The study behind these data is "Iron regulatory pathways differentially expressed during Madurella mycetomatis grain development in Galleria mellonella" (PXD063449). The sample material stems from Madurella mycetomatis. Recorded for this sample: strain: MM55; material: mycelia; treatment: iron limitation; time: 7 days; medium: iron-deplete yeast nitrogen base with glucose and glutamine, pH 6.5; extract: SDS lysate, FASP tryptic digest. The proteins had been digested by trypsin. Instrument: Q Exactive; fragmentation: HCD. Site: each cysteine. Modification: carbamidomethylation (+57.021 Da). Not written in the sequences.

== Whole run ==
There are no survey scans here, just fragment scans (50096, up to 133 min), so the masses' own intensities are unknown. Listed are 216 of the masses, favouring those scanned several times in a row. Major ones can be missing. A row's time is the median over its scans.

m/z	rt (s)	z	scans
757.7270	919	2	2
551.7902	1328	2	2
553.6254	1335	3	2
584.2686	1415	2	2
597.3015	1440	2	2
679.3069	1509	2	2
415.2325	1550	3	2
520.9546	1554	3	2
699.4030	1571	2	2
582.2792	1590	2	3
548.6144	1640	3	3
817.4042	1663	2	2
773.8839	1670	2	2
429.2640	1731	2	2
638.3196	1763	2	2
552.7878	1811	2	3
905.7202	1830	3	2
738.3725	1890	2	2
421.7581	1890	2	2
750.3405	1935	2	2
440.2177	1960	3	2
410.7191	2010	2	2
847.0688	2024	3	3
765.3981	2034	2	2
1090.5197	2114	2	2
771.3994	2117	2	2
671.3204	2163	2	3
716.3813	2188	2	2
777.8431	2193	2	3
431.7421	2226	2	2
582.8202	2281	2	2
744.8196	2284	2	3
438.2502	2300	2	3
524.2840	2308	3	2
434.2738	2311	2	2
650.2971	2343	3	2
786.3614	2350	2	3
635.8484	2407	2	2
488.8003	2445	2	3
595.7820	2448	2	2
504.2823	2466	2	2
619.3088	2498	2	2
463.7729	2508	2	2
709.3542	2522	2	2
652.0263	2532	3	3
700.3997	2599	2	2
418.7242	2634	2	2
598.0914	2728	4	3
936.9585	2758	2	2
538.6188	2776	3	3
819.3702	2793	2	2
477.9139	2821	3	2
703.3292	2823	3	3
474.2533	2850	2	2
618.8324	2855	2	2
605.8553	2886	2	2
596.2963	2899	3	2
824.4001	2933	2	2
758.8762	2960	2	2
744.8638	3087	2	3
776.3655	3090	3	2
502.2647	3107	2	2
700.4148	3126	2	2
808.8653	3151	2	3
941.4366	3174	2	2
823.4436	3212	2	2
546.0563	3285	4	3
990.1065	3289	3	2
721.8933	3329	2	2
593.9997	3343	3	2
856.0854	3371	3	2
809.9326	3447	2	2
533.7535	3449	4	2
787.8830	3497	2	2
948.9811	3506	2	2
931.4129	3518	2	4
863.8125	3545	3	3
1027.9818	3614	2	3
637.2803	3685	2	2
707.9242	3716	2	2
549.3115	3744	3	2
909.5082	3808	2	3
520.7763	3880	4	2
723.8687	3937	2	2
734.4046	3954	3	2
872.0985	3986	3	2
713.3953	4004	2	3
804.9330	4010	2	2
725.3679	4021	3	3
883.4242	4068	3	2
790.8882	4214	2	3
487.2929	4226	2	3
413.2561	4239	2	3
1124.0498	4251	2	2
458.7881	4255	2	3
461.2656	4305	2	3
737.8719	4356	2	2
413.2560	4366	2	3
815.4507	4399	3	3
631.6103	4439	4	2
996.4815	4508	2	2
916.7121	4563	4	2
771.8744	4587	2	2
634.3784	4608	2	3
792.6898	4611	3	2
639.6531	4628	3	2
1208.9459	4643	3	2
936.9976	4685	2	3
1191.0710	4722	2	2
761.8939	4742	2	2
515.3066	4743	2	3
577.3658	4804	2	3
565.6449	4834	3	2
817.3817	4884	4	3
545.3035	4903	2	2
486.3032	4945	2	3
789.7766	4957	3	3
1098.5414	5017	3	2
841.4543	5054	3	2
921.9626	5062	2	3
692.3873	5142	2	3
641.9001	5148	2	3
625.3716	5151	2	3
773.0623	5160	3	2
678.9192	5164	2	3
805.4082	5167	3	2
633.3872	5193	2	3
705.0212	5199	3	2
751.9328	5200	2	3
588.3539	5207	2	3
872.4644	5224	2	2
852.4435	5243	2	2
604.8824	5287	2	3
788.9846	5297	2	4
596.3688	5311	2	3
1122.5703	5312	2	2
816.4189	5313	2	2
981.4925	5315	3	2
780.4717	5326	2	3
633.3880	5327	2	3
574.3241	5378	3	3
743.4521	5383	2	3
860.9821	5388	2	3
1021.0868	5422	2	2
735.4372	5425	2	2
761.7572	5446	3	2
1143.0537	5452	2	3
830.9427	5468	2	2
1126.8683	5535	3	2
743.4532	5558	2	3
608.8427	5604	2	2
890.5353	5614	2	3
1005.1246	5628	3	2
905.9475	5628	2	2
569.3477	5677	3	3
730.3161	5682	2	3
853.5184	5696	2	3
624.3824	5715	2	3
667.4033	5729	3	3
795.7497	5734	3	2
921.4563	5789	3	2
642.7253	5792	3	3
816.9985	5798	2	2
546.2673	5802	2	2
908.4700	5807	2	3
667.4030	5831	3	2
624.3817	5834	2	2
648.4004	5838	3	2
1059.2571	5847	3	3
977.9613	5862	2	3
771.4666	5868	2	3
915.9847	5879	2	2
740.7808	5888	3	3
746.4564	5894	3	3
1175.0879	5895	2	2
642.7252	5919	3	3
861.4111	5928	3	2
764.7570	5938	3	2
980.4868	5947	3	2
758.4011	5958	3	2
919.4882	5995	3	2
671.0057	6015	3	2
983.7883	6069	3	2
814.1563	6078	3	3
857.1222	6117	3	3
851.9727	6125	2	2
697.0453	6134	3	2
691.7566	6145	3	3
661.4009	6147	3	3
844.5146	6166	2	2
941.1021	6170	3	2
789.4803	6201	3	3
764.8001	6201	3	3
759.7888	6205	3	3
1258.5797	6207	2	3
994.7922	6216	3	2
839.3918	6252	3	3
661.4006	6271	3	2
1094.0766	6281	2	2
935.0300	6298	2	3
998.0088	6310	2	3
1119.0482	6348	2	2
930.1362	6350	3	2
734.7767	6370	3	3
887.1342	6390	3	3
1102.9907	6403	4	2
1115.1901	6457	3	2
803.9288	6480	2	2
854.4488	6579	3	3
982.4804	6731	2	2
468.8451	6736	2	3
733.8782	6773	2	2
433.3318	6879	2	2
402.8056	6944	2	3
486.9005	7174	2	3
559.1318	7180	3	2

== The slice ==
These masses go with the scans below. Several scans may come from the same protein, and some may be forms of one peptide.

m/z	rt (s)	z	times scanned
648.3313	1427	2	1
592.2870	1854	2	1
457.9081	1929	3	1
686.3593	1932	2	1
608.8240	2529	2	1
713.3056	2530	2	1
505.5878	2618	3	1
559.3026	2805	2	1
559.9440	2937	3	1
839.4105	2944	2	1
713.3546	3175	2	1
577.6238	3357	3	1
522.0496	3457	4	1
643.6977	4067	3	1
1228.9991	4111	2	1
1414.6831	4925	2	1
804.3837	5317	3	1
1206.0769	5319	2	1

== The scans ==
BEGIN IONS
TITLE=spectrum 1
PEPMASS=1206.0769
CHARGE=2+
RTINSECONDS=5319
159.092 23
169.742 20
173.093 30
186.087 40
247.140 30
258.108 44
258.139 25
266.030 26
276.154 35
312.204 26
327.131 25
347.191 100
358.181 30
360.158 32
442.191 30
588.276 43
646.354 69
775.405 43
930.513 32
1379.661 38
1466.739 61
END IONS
Marked peaks: y2 = 276.154, y3 = 347.191, y5 = 646.354, y6 = 775.405, y11 = 1379.661, y12 = 1466.739, b2 = 173.093, int GQ = 186.087, int QE = 258.108, int MEV = 360.158, imm(W) = 159.092
Candidate sequences:
* ATGQEMEVVSQESFLEWIAEK (very likely, 90%)
Source protein: Eukaryotic peptide chain release factor subunit 1 (MMYC01_202455, A0A175WAE8)

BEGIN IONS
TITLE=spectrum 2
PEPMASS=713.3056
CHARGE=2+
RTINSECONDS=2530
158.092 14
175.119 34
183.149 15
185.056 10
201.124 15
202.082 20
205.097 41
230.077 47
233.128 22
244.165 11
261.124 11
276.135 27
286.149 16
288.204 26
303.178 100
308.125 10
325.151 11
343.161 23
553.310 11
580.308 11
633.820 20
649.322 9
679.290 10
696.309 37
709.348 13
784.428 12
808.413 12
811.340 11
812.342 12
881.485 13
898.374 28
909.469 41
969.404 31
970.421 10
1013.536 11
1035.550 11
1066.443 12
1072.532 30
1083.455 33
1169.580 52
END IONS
Marked peaks: y1 = 175.119, y2 = 303.178, y5 = 696.309, y6 = 811.340, y7 = 898.374, y8 = 969.404, y9 = 1083.455, b2 = 230.077, b3 = 343.161, y1-NH3 = 158.092, y2-NH3 = 286.149, y5-NH3 = 679.290, b3-H2O = 325.151, a2 = 202.082
Candidate sequences:
* NDLNASDMFDQR (near certain, 99%)
Source protein: Eukaryotic peptide chain release factor subunit 1 (MMYC01_202455, A0A175WAE8)
Probably co-isolated: GTPPYTVEYEIR [z=2] - y2 = 288.204, y4 = 580.308, y5 = 709.348, y7 = 909.469, y8 = 1072.532, y9 = 1169.580

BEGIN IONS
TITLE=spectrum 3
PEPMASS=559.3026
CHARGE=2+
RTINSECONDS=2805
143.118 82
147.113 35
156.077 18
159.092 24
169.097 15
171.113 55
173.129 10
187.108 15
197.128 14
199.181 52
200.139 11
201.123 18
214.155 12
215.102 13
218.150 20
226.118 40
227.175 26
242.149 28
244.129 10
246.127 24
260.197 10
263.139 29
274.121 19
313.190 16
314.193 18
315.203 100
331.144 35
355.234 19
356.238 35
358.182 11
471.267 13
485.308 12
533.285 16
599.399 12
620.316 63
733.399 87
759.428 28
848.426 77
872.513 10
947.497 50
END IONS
Marked peaks: y2 = 263.139, y4 = 533.285, y5 = 620.316, y6 = 733.399, y7 = 848.426, y8 = 947.497, b2 = 171.113, a2 = 143.118, int SNR = 358.182, int LSNR = 471.267
Candidate sequences:
* AVVDLSNRPF (near certain, 99%)
Source protein: Imidazoleglycerol-phosphate dehydratase (MMYC01_207979, A0A175VVJ5)

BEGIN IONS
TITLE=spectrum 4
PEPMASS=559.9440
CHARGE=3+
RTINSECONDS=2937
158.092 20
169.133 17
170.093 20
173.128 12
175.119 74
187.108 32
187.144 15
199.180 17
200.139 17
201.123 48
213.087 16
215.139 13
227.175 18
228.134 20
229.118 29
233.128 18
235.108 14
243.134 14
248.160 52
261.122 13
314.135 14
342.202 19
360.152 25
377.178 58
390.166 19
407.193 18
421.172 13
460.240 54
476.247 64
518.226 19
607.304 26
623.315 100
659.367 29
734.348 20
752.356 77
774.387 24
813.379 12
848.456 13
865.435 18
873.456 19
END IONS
Marked peaks: y1 = 175.119, y3 = 377.178, y4 = 476.247, y5 = 623.315, y6 = 752.356, y7 = 865.435, b3 = 407.193, b7 = 813.379, y1-NH3 = 158.092, y3-NH3 = 360.152, y6-H2O = 734.348, b3-NH3 = 390.166, int VS = 187.108, int TL-CO = 187.144, int TL = 215.139, int LE = 243.134, int DFGT = 421.172
Candidate sequences:
* YKDFGTTLEFVSDR (near certain, 99%)
Source protein: Eukaryotic peptide chain release factor subunit 1 (MMYC01_202455, A0A175WAE8)

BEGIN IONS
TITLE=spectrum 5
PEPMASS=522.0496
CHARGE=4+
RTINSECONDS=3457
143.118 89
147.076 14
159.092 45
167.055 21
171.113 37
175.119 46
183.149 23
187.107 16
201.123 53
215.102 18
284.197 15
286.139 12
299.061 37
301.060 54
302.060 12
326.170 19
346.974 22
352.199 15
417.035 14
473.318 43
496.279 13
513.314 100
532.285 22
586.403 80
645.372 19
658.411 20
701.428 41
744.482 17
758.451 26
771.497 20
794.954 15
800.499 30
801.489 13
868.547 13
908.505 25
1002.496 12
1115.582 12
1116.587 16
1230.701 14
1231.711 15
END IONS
Marked peaks: y1 = 175.119, y4 = 473.318, y5 = 586.403, y6 = 701.428, y7 = 800.499, y16^2 = 908.505, b2 = 171.113, a2 = 143.118, int LGL = 284.197, int DLG = 286.139
Candidate sequences:
* AVVDLSNRPFSVVDLGLKR (very likely, 90%)
Source protein: Imidazoleglycerol-phosphate dehydratase (MMYC01_207979, A0A175VVJ5)

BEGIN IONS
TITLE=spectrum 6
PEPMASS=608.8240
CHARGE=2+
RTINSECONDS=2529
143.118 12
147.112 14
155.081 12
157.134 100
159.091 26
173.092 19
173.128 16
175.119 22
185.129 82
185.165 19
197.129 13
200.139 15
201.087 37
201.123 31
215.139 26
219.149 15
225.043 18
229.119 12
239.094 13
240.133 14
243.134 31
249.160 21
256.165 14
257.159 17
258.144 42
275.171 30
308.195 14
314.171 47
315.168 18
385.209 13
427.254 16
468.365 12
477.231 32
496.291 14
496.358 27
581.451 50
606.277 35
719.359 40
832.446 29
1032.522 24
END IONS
Marked peaks: y1 = 147.112, y2 = 275.171, y4 = 477.231, y5 = 606.277, y6 = 719.359, y7 = 832.446, y9 = 1032.522, b2 = 185.129, b3 = 256.165, b4 = 385.209, y2-H2O = 257.159, y2-NH3 = 258.144, a2 = 157.134, int AE-CO = 173.092, int AE = 201.087, int EL-CO = 215.139, int EL = 243.134, int LAE = 314.171, int LAEL = 427.254
Candidate sequences:
* ALAELLESDQK (near certain, 99%)
Source protein: Eukaryotic peptide chain release factor subunit 1 (MMYC01_202455, A0A175WAE8)

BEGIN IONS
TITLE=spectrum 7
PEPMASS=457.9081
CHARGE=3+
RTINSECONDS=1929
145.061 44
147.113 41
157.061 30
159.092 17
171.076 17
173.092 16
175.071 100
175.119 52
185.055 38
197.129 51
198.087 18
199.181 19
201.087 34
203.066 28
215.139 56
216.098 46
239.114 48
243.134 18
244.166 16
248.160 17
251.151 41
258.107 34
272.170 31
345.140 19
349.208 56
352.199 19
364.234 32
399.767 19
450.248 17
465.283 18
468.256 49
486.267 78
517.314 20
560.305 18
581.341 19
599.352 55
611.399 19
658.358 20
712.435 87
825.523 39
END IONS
Marked peaks: y1 = 147.113, y2 = 248.160, y3 = 349.208, y4 = 486.267, y5 = 599.352, y6 = 712.435, y7 = 825.523, b2 = 203.066, y4-H2O = 468.256, y5-H2O = 581.341, b2-H2O = 185.055, a2 = 175.071, int SG = 145.061, int AE-CO = 173.092, int SGA-H2O = 198.087, int AE = 201.087, int EI-CO = 215.139, int SGA = 216.098, int HT = 239.114, int EI = 243.134, int LH = 251.151, int GAE = 258.107, int SGAE = 345.140, int LHT = 352.199, int LLH = 364.234, int LLHT = 465.283
Candidate sequences:
* DSSGAEILLHTTK (near certain, 99%)
Source protein: Eukaryotic peptide chain release factor subunit 1 (MMYC01_202455, A0A175WAE8)

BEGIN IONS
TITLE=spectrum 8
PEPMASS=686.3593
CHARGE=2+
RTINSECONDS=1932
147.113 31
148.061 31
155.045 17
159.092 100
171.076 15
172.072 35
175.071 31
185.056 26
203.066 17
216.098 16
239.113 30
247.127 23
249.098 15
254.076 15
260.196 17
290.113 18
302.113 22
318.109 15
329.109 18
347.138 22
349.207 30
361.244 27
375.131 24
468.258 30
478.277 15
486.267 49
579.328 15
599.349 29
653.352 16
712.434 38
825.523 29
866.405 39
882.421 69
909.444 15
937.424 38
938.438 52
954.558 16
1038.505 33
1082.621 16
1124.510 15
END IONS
The same neutral mass as scan 7, at another charge and at about the same time. The peaks in common include scan 7's b2, y1, y3, y4, y5, y6 and y7.
Marked peaks: y1 = 147.113, y3 = 349.207, y4 = 486.267, y5 = 599.349, y6 = 712.434, y7 = 825.523, y8 = 954.558, y10 = 1082.621, b2 = 203.066, y4-H2O = 468.258, b2-H2O = 185.056, b4-H2O = 329.109, a2 = 175.071, int SGA = 216.098
Candidate sequences:
* DSSGAEILLHTTK (near certain, 99%)
Source protein: Eukaryotic peptide chain release factor subunit 1 (MMYC01_202455, A0A175WAE8)

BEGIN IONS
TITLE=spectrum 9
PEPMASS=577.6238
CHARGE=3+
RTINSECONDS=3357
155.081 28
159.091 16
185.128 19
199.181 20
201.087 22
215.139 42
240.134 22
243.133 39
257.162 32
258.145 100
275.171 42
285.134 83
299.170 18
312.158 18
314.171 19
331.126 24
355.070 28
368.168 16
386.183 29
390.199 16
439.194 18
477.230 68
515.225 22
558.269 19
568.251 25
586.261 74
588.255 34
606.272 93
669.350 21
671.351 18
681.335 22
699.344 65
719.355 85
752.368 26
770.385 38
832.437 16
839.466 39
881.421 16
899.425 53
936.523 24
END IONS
Compared with scan 6, the neutral mass is about 514.22 Da heavier. Shared peaks include scan 6's y2, y4, y5, y6 and y7. Shifted by that mass: that scan's b2 to 699.344 (b6 here), b3 to 770.385 (b7 here), b4 to 899.425 (b8 here).
Marked peaks: y2 = 275.171, y3 = 390.199, y4 = 477.230, y5 = 606.272, y6 = 719.355, y7 = 832.437, b2 = 285.134, b3 = 386.183, b4 = 515.225, b5 = 586.261, b6 = 699.344, b7 = 770.385, b8 = 899.425, y2-H2O = 257.162, y2-NH3 = 258.145, y5-H2O = 588.255, b3-H2O = 368.168, b5-H2O = 568.251, b6-H2O = 681.335, b7-H2O = 752.368, b8-H2O = 881.421, a5 = 558.269, a6 = 671.351, int AL = 185.128, int EA = 201.087, int EL-CO = 215.139, int EL = 243.133, int EAL = 314.171, int SDQ = 331.126, int HTEA = 439.194
Candidate sequences:
* FHTEALAELLESDQK (near certain, 99%)
Source protein: Eukaryotic peptide chain release factor subunit 1 (MMYC01_202455, A0A175WAE8)

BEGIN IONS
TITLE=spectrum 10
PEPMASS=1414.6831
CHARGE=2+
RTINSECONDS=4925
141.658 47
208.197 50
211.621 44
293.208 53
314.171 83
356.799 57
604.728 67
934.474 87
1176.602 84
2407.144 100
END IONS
Marked peaks: y9 = 934.474, y11 = 1176.602, b3 = 314.171
Candidate sequences:
* VVDVSYGGEN(deam)GFNQAIELSSETLGNVK at M+1 (toss-up, 45%)
* VVDVSYGGENGFN(deam)QAIELSSETLGNVK at M+1 (long shot, 10%)
Source protein: Eukaryotic peptide chain release factor subunit 1 (MMYC01_202455, A0A175WAE8), if the peptide is right

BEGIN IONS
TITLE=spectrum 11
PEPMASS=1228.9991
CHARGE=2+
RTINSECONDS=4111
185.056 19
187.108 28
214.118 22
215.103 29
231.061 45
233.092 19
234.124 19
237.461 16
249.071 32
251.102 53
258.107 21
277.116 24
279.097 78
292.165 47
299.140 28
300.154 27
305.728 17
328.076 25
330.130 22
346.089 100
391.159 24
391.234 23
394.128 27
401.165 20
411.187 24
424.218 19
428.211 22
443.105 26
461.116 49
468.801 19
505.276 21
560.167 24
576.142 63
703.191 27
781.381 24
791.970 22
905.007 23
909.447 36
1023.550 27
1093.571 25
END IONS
Marked peaks: y2 = 249.071, b2 = 292.165, b3 = 391.234, b4 = 505.276, b6 = 781.381, b7 = 909.447, b9 = 1093.571, y2-H2O = 231.061, y3-H2O = 394.128, int LAD = 300.154, int DVD = 330.130, int DDD = 346.089, int NFE = 391.159, int ADVD = 401.165, int QLAD = 428.211, int DDDD = 461.116
Candidate sequences:
* YKVNFEQLADVDDDDDYYDD (very likely, 90%)
Source protein: Eukaryotic peptide chain release factor subunit 1 (MMYC01_202455, A0A175WAE8)

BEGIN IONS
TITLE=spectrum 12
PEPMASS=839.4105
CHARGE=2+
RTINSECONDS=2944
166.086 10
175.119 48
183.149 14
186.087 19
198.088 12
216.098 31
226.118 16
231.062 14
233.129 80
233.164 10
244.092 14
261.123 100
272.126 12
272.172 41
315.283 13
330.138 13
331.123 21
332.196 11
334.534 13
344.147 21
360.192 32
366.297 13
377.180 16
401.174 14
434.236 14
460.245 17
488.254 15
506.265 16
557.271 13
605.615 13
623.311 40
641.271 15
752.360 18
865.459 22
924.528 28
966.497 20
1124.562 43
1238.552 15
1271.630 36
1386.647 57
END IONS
The same neutral mass as scan 4, in a different charge state and at about the same time. Shared peaks include scan 4's y1, y3, y5 and y6.
Marked peaks: y1 = 175.119, y3 = 377.180, y5 = 623.311, y6 = 752.360, y8 = 966.497, y10 = 1124.562, y11 = 1271.630, y12 = 1386.647
Candidate sequences:
* YKDFGTTLEFVSDR (near certain, 99%)
Source protein: Eukaryotic peptide chain release factor subunit 1 (MMYC01_202455, A0A175WAE8)

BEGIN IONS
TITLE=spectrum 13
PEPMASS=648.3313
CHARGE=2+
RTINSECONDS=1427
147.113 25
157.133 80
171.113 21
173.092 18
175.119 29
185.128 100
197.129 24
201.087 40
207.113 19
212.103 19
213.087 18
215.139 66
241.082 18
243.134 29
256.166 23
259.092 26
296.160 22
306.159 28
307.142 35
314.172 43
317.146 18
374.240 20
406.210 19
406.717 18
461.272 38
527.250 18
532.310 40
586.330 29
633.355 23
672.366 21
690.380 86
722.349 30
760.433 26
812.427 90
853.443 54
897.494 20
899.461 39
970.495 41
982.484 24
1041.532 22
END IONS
Marked peaks: y1 = 147.113, y3 = 374.240, y4 = 461.272, y5 = 532.310, y6 = 633.355, y7 = 690.380, y8 = 853.443, y9 = 982.484, b2 = 185.128, b3 = 314.172, y7-H2O = 672.366, b3-H2O = 296.160, a2 = 157.133, int TA = 173.092, int AE = 201.087, int EE-H2O = 241.082, int EE = 259.092, int GTAS = 317.146
Candidate sequences:
* LAEEYGTASNIK (very likely, 90%)
Source protein: Eukaryotic peptide chain release factor subunit 1 (MMYC01_202455, A0A175WAE8)

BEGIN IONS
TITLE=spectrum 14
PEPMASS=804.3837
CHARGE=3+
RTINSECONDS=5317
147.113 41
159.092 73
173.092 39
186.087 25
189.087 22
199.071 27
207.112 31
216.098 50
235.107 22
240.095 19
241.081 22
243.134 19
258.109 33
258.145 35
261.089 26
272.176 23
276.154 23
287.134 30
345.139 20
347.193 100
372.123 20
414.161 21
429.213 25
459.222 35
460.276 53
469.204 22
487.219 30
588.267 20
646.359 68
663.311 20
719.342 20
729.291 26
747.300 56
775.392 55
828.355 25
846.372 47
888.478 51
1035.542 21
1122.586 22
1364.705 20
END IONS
Same neutral mass as scan 1, in a different charge state and at about the same time. The peaks in common include that scan's b2, y2, y3, y5 and y6.
Marked peaks: y1 = 147.113, y2 = 276.154, y3 = 347.193, y4 = 460.276, y5 = 646.359, y6 = 775.392, y7 = 888.478, y8 = 1035.542, y9 = 1122.586, b2 = 173.092, b5 = 487.219, b7 = 747.300, b8 = 846.372, y2-H2O = 258.145, b5-H2O = 469.204, b7-H2O = 729.291, b8-H2O = 828.355, a5 = 459.222, int GQ = 186.087, int SF-CO = 207.112, int SQ = 216.098, int SF = 235.107, int LE = 243.134, int QE = 258.109, int EM = 261.089, int TGQ = 287.134, int SQE = 345.139, int LEW = 429.213, imm(W) = 159.092
Candidate sequences:
* ATGQEMEVVSQESFLEWIAEK (near certain, 99%)
Source protein: Eukaryotic peptide chain release factor subunit 1 (MMYC01_202455, A0A175WAE8)

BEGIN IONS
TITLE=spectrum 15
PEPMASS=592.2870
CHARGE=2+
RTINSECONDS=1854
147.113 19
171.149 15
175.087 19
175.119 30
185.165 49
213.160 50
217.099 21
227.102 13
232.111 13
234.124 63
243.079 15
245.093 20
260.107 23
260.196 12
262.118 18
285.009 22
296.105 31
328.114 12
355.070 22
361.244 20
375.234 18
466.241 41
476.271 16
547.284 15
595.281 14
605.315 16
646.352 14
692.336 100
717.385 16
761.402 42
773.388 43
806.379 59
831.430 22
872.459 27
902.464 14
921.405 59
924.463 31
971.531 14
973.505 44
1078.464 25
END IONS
Marked peaks: y1 = 147.113, y2 = 260.196, y3 = 361.244, y4 = 476.271, y5 = 605.315, y7 = 761.402, y8 = 924.463, b2 = 260.107, a2 = 232.111
Candidate sequences:
* VCYGVEDTLK (near certain, 99%)
Source protein: Eukaryotic peptide chain release factor subunit 1 (MMYC01_202455, A0A175WAE8)
Probably co-isolated: NFDNPESGFR [z=2] - y1 = 175.119, b2 = 262.118, y4 = 466.241, y5 = 595.281, y6 = 692.336, y7 = 806.379, y8 = 921.405

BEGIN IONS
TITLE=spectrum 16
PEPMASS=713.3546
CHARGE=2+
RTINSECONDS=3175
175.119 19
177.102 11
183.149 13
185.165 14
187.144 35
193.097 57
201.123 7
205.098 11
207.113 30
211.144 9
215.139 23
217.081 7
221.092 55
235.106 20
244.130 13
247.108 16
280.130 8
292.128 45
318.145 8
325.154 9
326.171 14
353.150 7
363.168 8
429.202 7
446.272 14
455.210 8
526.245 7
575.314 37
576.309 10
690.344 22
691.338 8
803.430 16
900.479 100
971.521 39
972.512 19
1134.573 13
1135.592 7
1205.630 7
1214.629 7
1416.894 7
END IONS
Marked peaks: y1 = 175.119, y4 = 446.272, y5 = 575.314, y6 = 690.344, y7 = 803.430, y8 = 900.479, y9 = 971.521, y10 = 1134.573, y11 = 1205.630, b2 = 221.092, b3 = 292.128, a2 = 193.097, int PL-CO = 183.149, int LS = 201.123, int YA-CO = 207.113, int PL = 211.144, int YA = 235.106, int PLD = 326.171
Candidate sequences:
* GYAYAPLDEALSR (near certain, 99%)
Source protein: Imidazoleglycerol-phosphate dehydratase (MMYC01_207979, A0A175VVJ5)

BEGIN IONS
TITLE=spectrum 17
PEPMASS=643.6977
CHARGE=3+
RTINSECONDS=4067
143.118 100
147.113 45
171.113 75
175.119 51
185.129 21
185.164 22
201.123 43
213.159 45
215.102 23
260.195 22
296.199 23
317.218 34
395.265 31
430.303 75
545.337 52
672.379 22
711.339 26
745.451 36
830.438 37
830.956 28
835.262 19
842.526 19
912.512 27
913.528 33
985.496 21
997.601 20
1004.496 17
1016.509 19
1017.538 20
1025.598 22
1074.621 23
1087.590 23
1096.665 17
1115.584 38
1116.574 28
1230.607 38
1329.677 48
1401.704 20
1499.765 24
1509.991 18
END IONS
Against scan 5, the neutral mass is about 156.10 Da lighter. Shared peaks include that scan's b2. Moved by the same mass: that scan's y4 to 317.218 (y3 here), y5 to 430.303 (y4 here), y6 to 545.337 (y5 here).
Marked peaks: y1 = 147.113, y2 = 260.195, y3 = 317.218, y4 = 430.303, y5 = 545.337, y10 = 1074.621, b2 = 171.113, b14 = 1499.765, a2 = 143.118
Candidate sequences:
* AVVDLSNRPFSVVDLGLK (very likely, 90%)
Source protein: Imidazoleglycerol-phosphate dehydratase (MMYC01_207979, A0A175VVJ5)

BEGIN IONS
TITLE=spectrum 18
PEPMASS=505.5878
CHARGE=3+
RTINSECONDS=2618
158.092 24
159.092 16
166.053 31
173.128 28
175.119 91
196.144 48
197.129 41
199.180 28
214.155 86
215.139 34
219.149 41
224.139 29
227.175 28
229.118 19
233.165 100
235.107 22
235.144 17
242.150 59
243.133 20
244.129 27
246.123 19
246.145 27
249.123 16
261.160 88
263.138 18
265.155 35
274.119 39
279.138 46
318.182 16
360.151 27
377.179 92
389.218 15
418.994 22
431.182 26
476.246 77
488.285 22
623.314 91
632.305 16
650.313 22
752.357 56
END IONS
Compared with scan 12, this peptide measures about 163.06 Da lighter. Recurring here: that scan's y1, y3, y5 and y6.
Marked peaks: y1 = 175.119, y3 = 377.179, y4 = 476.246, y5 = 623.314, y6 = 752.357, b2 = 244.129, b6 = 650.313, y1-NH3 = 158.092, y3-NH3 = 360.151, b6-H2O = 632.305
Candidate sequences:
* KDFGTTLEFVSDR (near certain, 99%)
Source protein: Eukaryotic peptide chain release factor subunit 1 (MMYC01_202455, A0A175WAE8)

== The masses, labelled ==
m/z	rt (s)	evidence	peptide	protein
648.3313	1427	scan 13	LAEEYGTASNIK	Eukaryotic peptide chain release factor subunit 1 (A0A175WAE8)
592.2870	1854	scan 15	VCYGVEDTLK	Eukaryotic peptide chain release factor subunit 1 (A0A175WAE8)
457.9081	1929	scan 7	DSSGAEILLHTTK	Eukaryotic peptide chain release factor subunit 1 (A0A175WAE8)
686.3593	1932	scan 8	DSSGAEILLHTTK	Eukaryotic peptide chain release factor subunit 1 (A0A175WAE8)
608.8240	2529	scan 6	ALAELLESDQK	Eukaryotic peptide chain release factor subunit 1 (A0A175WAE8)
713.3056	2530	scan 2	NDLNASDMFDQR	Eukaryotic peptide chain release factor subunit 1 (A0A175WAE8)
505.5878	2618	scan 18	KDFGTTLEFVSDR	Eukaryotic peptide chain release factor subunit 1 (A0A175WAE8)
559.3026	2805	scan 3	AVVDLSNRPF	Imidazoleglycerol-phosphate dehydratase (A0A175VVJ5)
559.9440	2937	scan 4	YKDFGTTLEFVSDR	Eukaryotic peptide chain release factor subunit 1 (A0A175WAE8)
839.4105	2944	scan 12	YKDFGTTLEFVSDR	Eukaryotic peptide chain release factor subunit 1 (A0A175WAE8)
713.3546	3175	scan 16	GYAYAPLDEALSR	Imidazoleglycerol-phosphate dehydratase (A0A175VVJ5)
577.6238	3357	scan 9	FHTEALAELLESDQK	Eukaryotic peptide chain release factor subunit 1 (A0A175WAE8)
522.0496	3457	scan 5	AVVDLSNRPFSVVDLGLKR	Imidazoleglycerol-phosphate dehydratase (A0A175VVJ5)
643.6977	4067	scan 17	AVVDLSNRPFSVVDLGLK	Imidazoleglycerol-phosphate dehydratase (A0A175VVJ5)
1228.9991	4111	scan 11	YKVNFEQLADVDDDDDYYDD	Eukaryotic peptide chain release factor subunit 1 (A0A175WAE8)
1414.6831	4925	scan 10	VVDVSYGGEN(deam)GFNQAIELSSETLGNVK at M+1 (only a guess)	Eukaryotic peptide chain release factor subunit 1 (A0A175WAE8), if the peptide is right
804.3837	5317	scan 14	ATGQEMEVVSQESFLEWIAEK	Eukaryotic peptide chain release factor subunit 1 (A0A175WAE8)
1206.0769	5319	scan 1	ATGQEMEVVSQESFLEWIAEK	Eukaryotic peptide chain release factor subunit 1 (A0A175WAE8)

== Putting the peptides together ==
- Scans 1, 2, 4, 6, 7, 8, 9, 11, 12, 13, 14, 15 and 18: 10 peptides of Eukaryotic peptide chain release factor subunit 1 (MMYC01_202455, A0A175WAE8). These scans cover residues 53-64, 132-146, 235-246, 302-311, 336-348, 362-396 and 416-435 of its 435 residues. Scan 10 may belong here too.
- Scans 3, 5, 16 and 17: 4 peptides of Imidazoleglycerol-phosphate dehydratase (MMYC01_207979, A0A175VVJ5). These scans cover residues 124-155 of its 229 residues.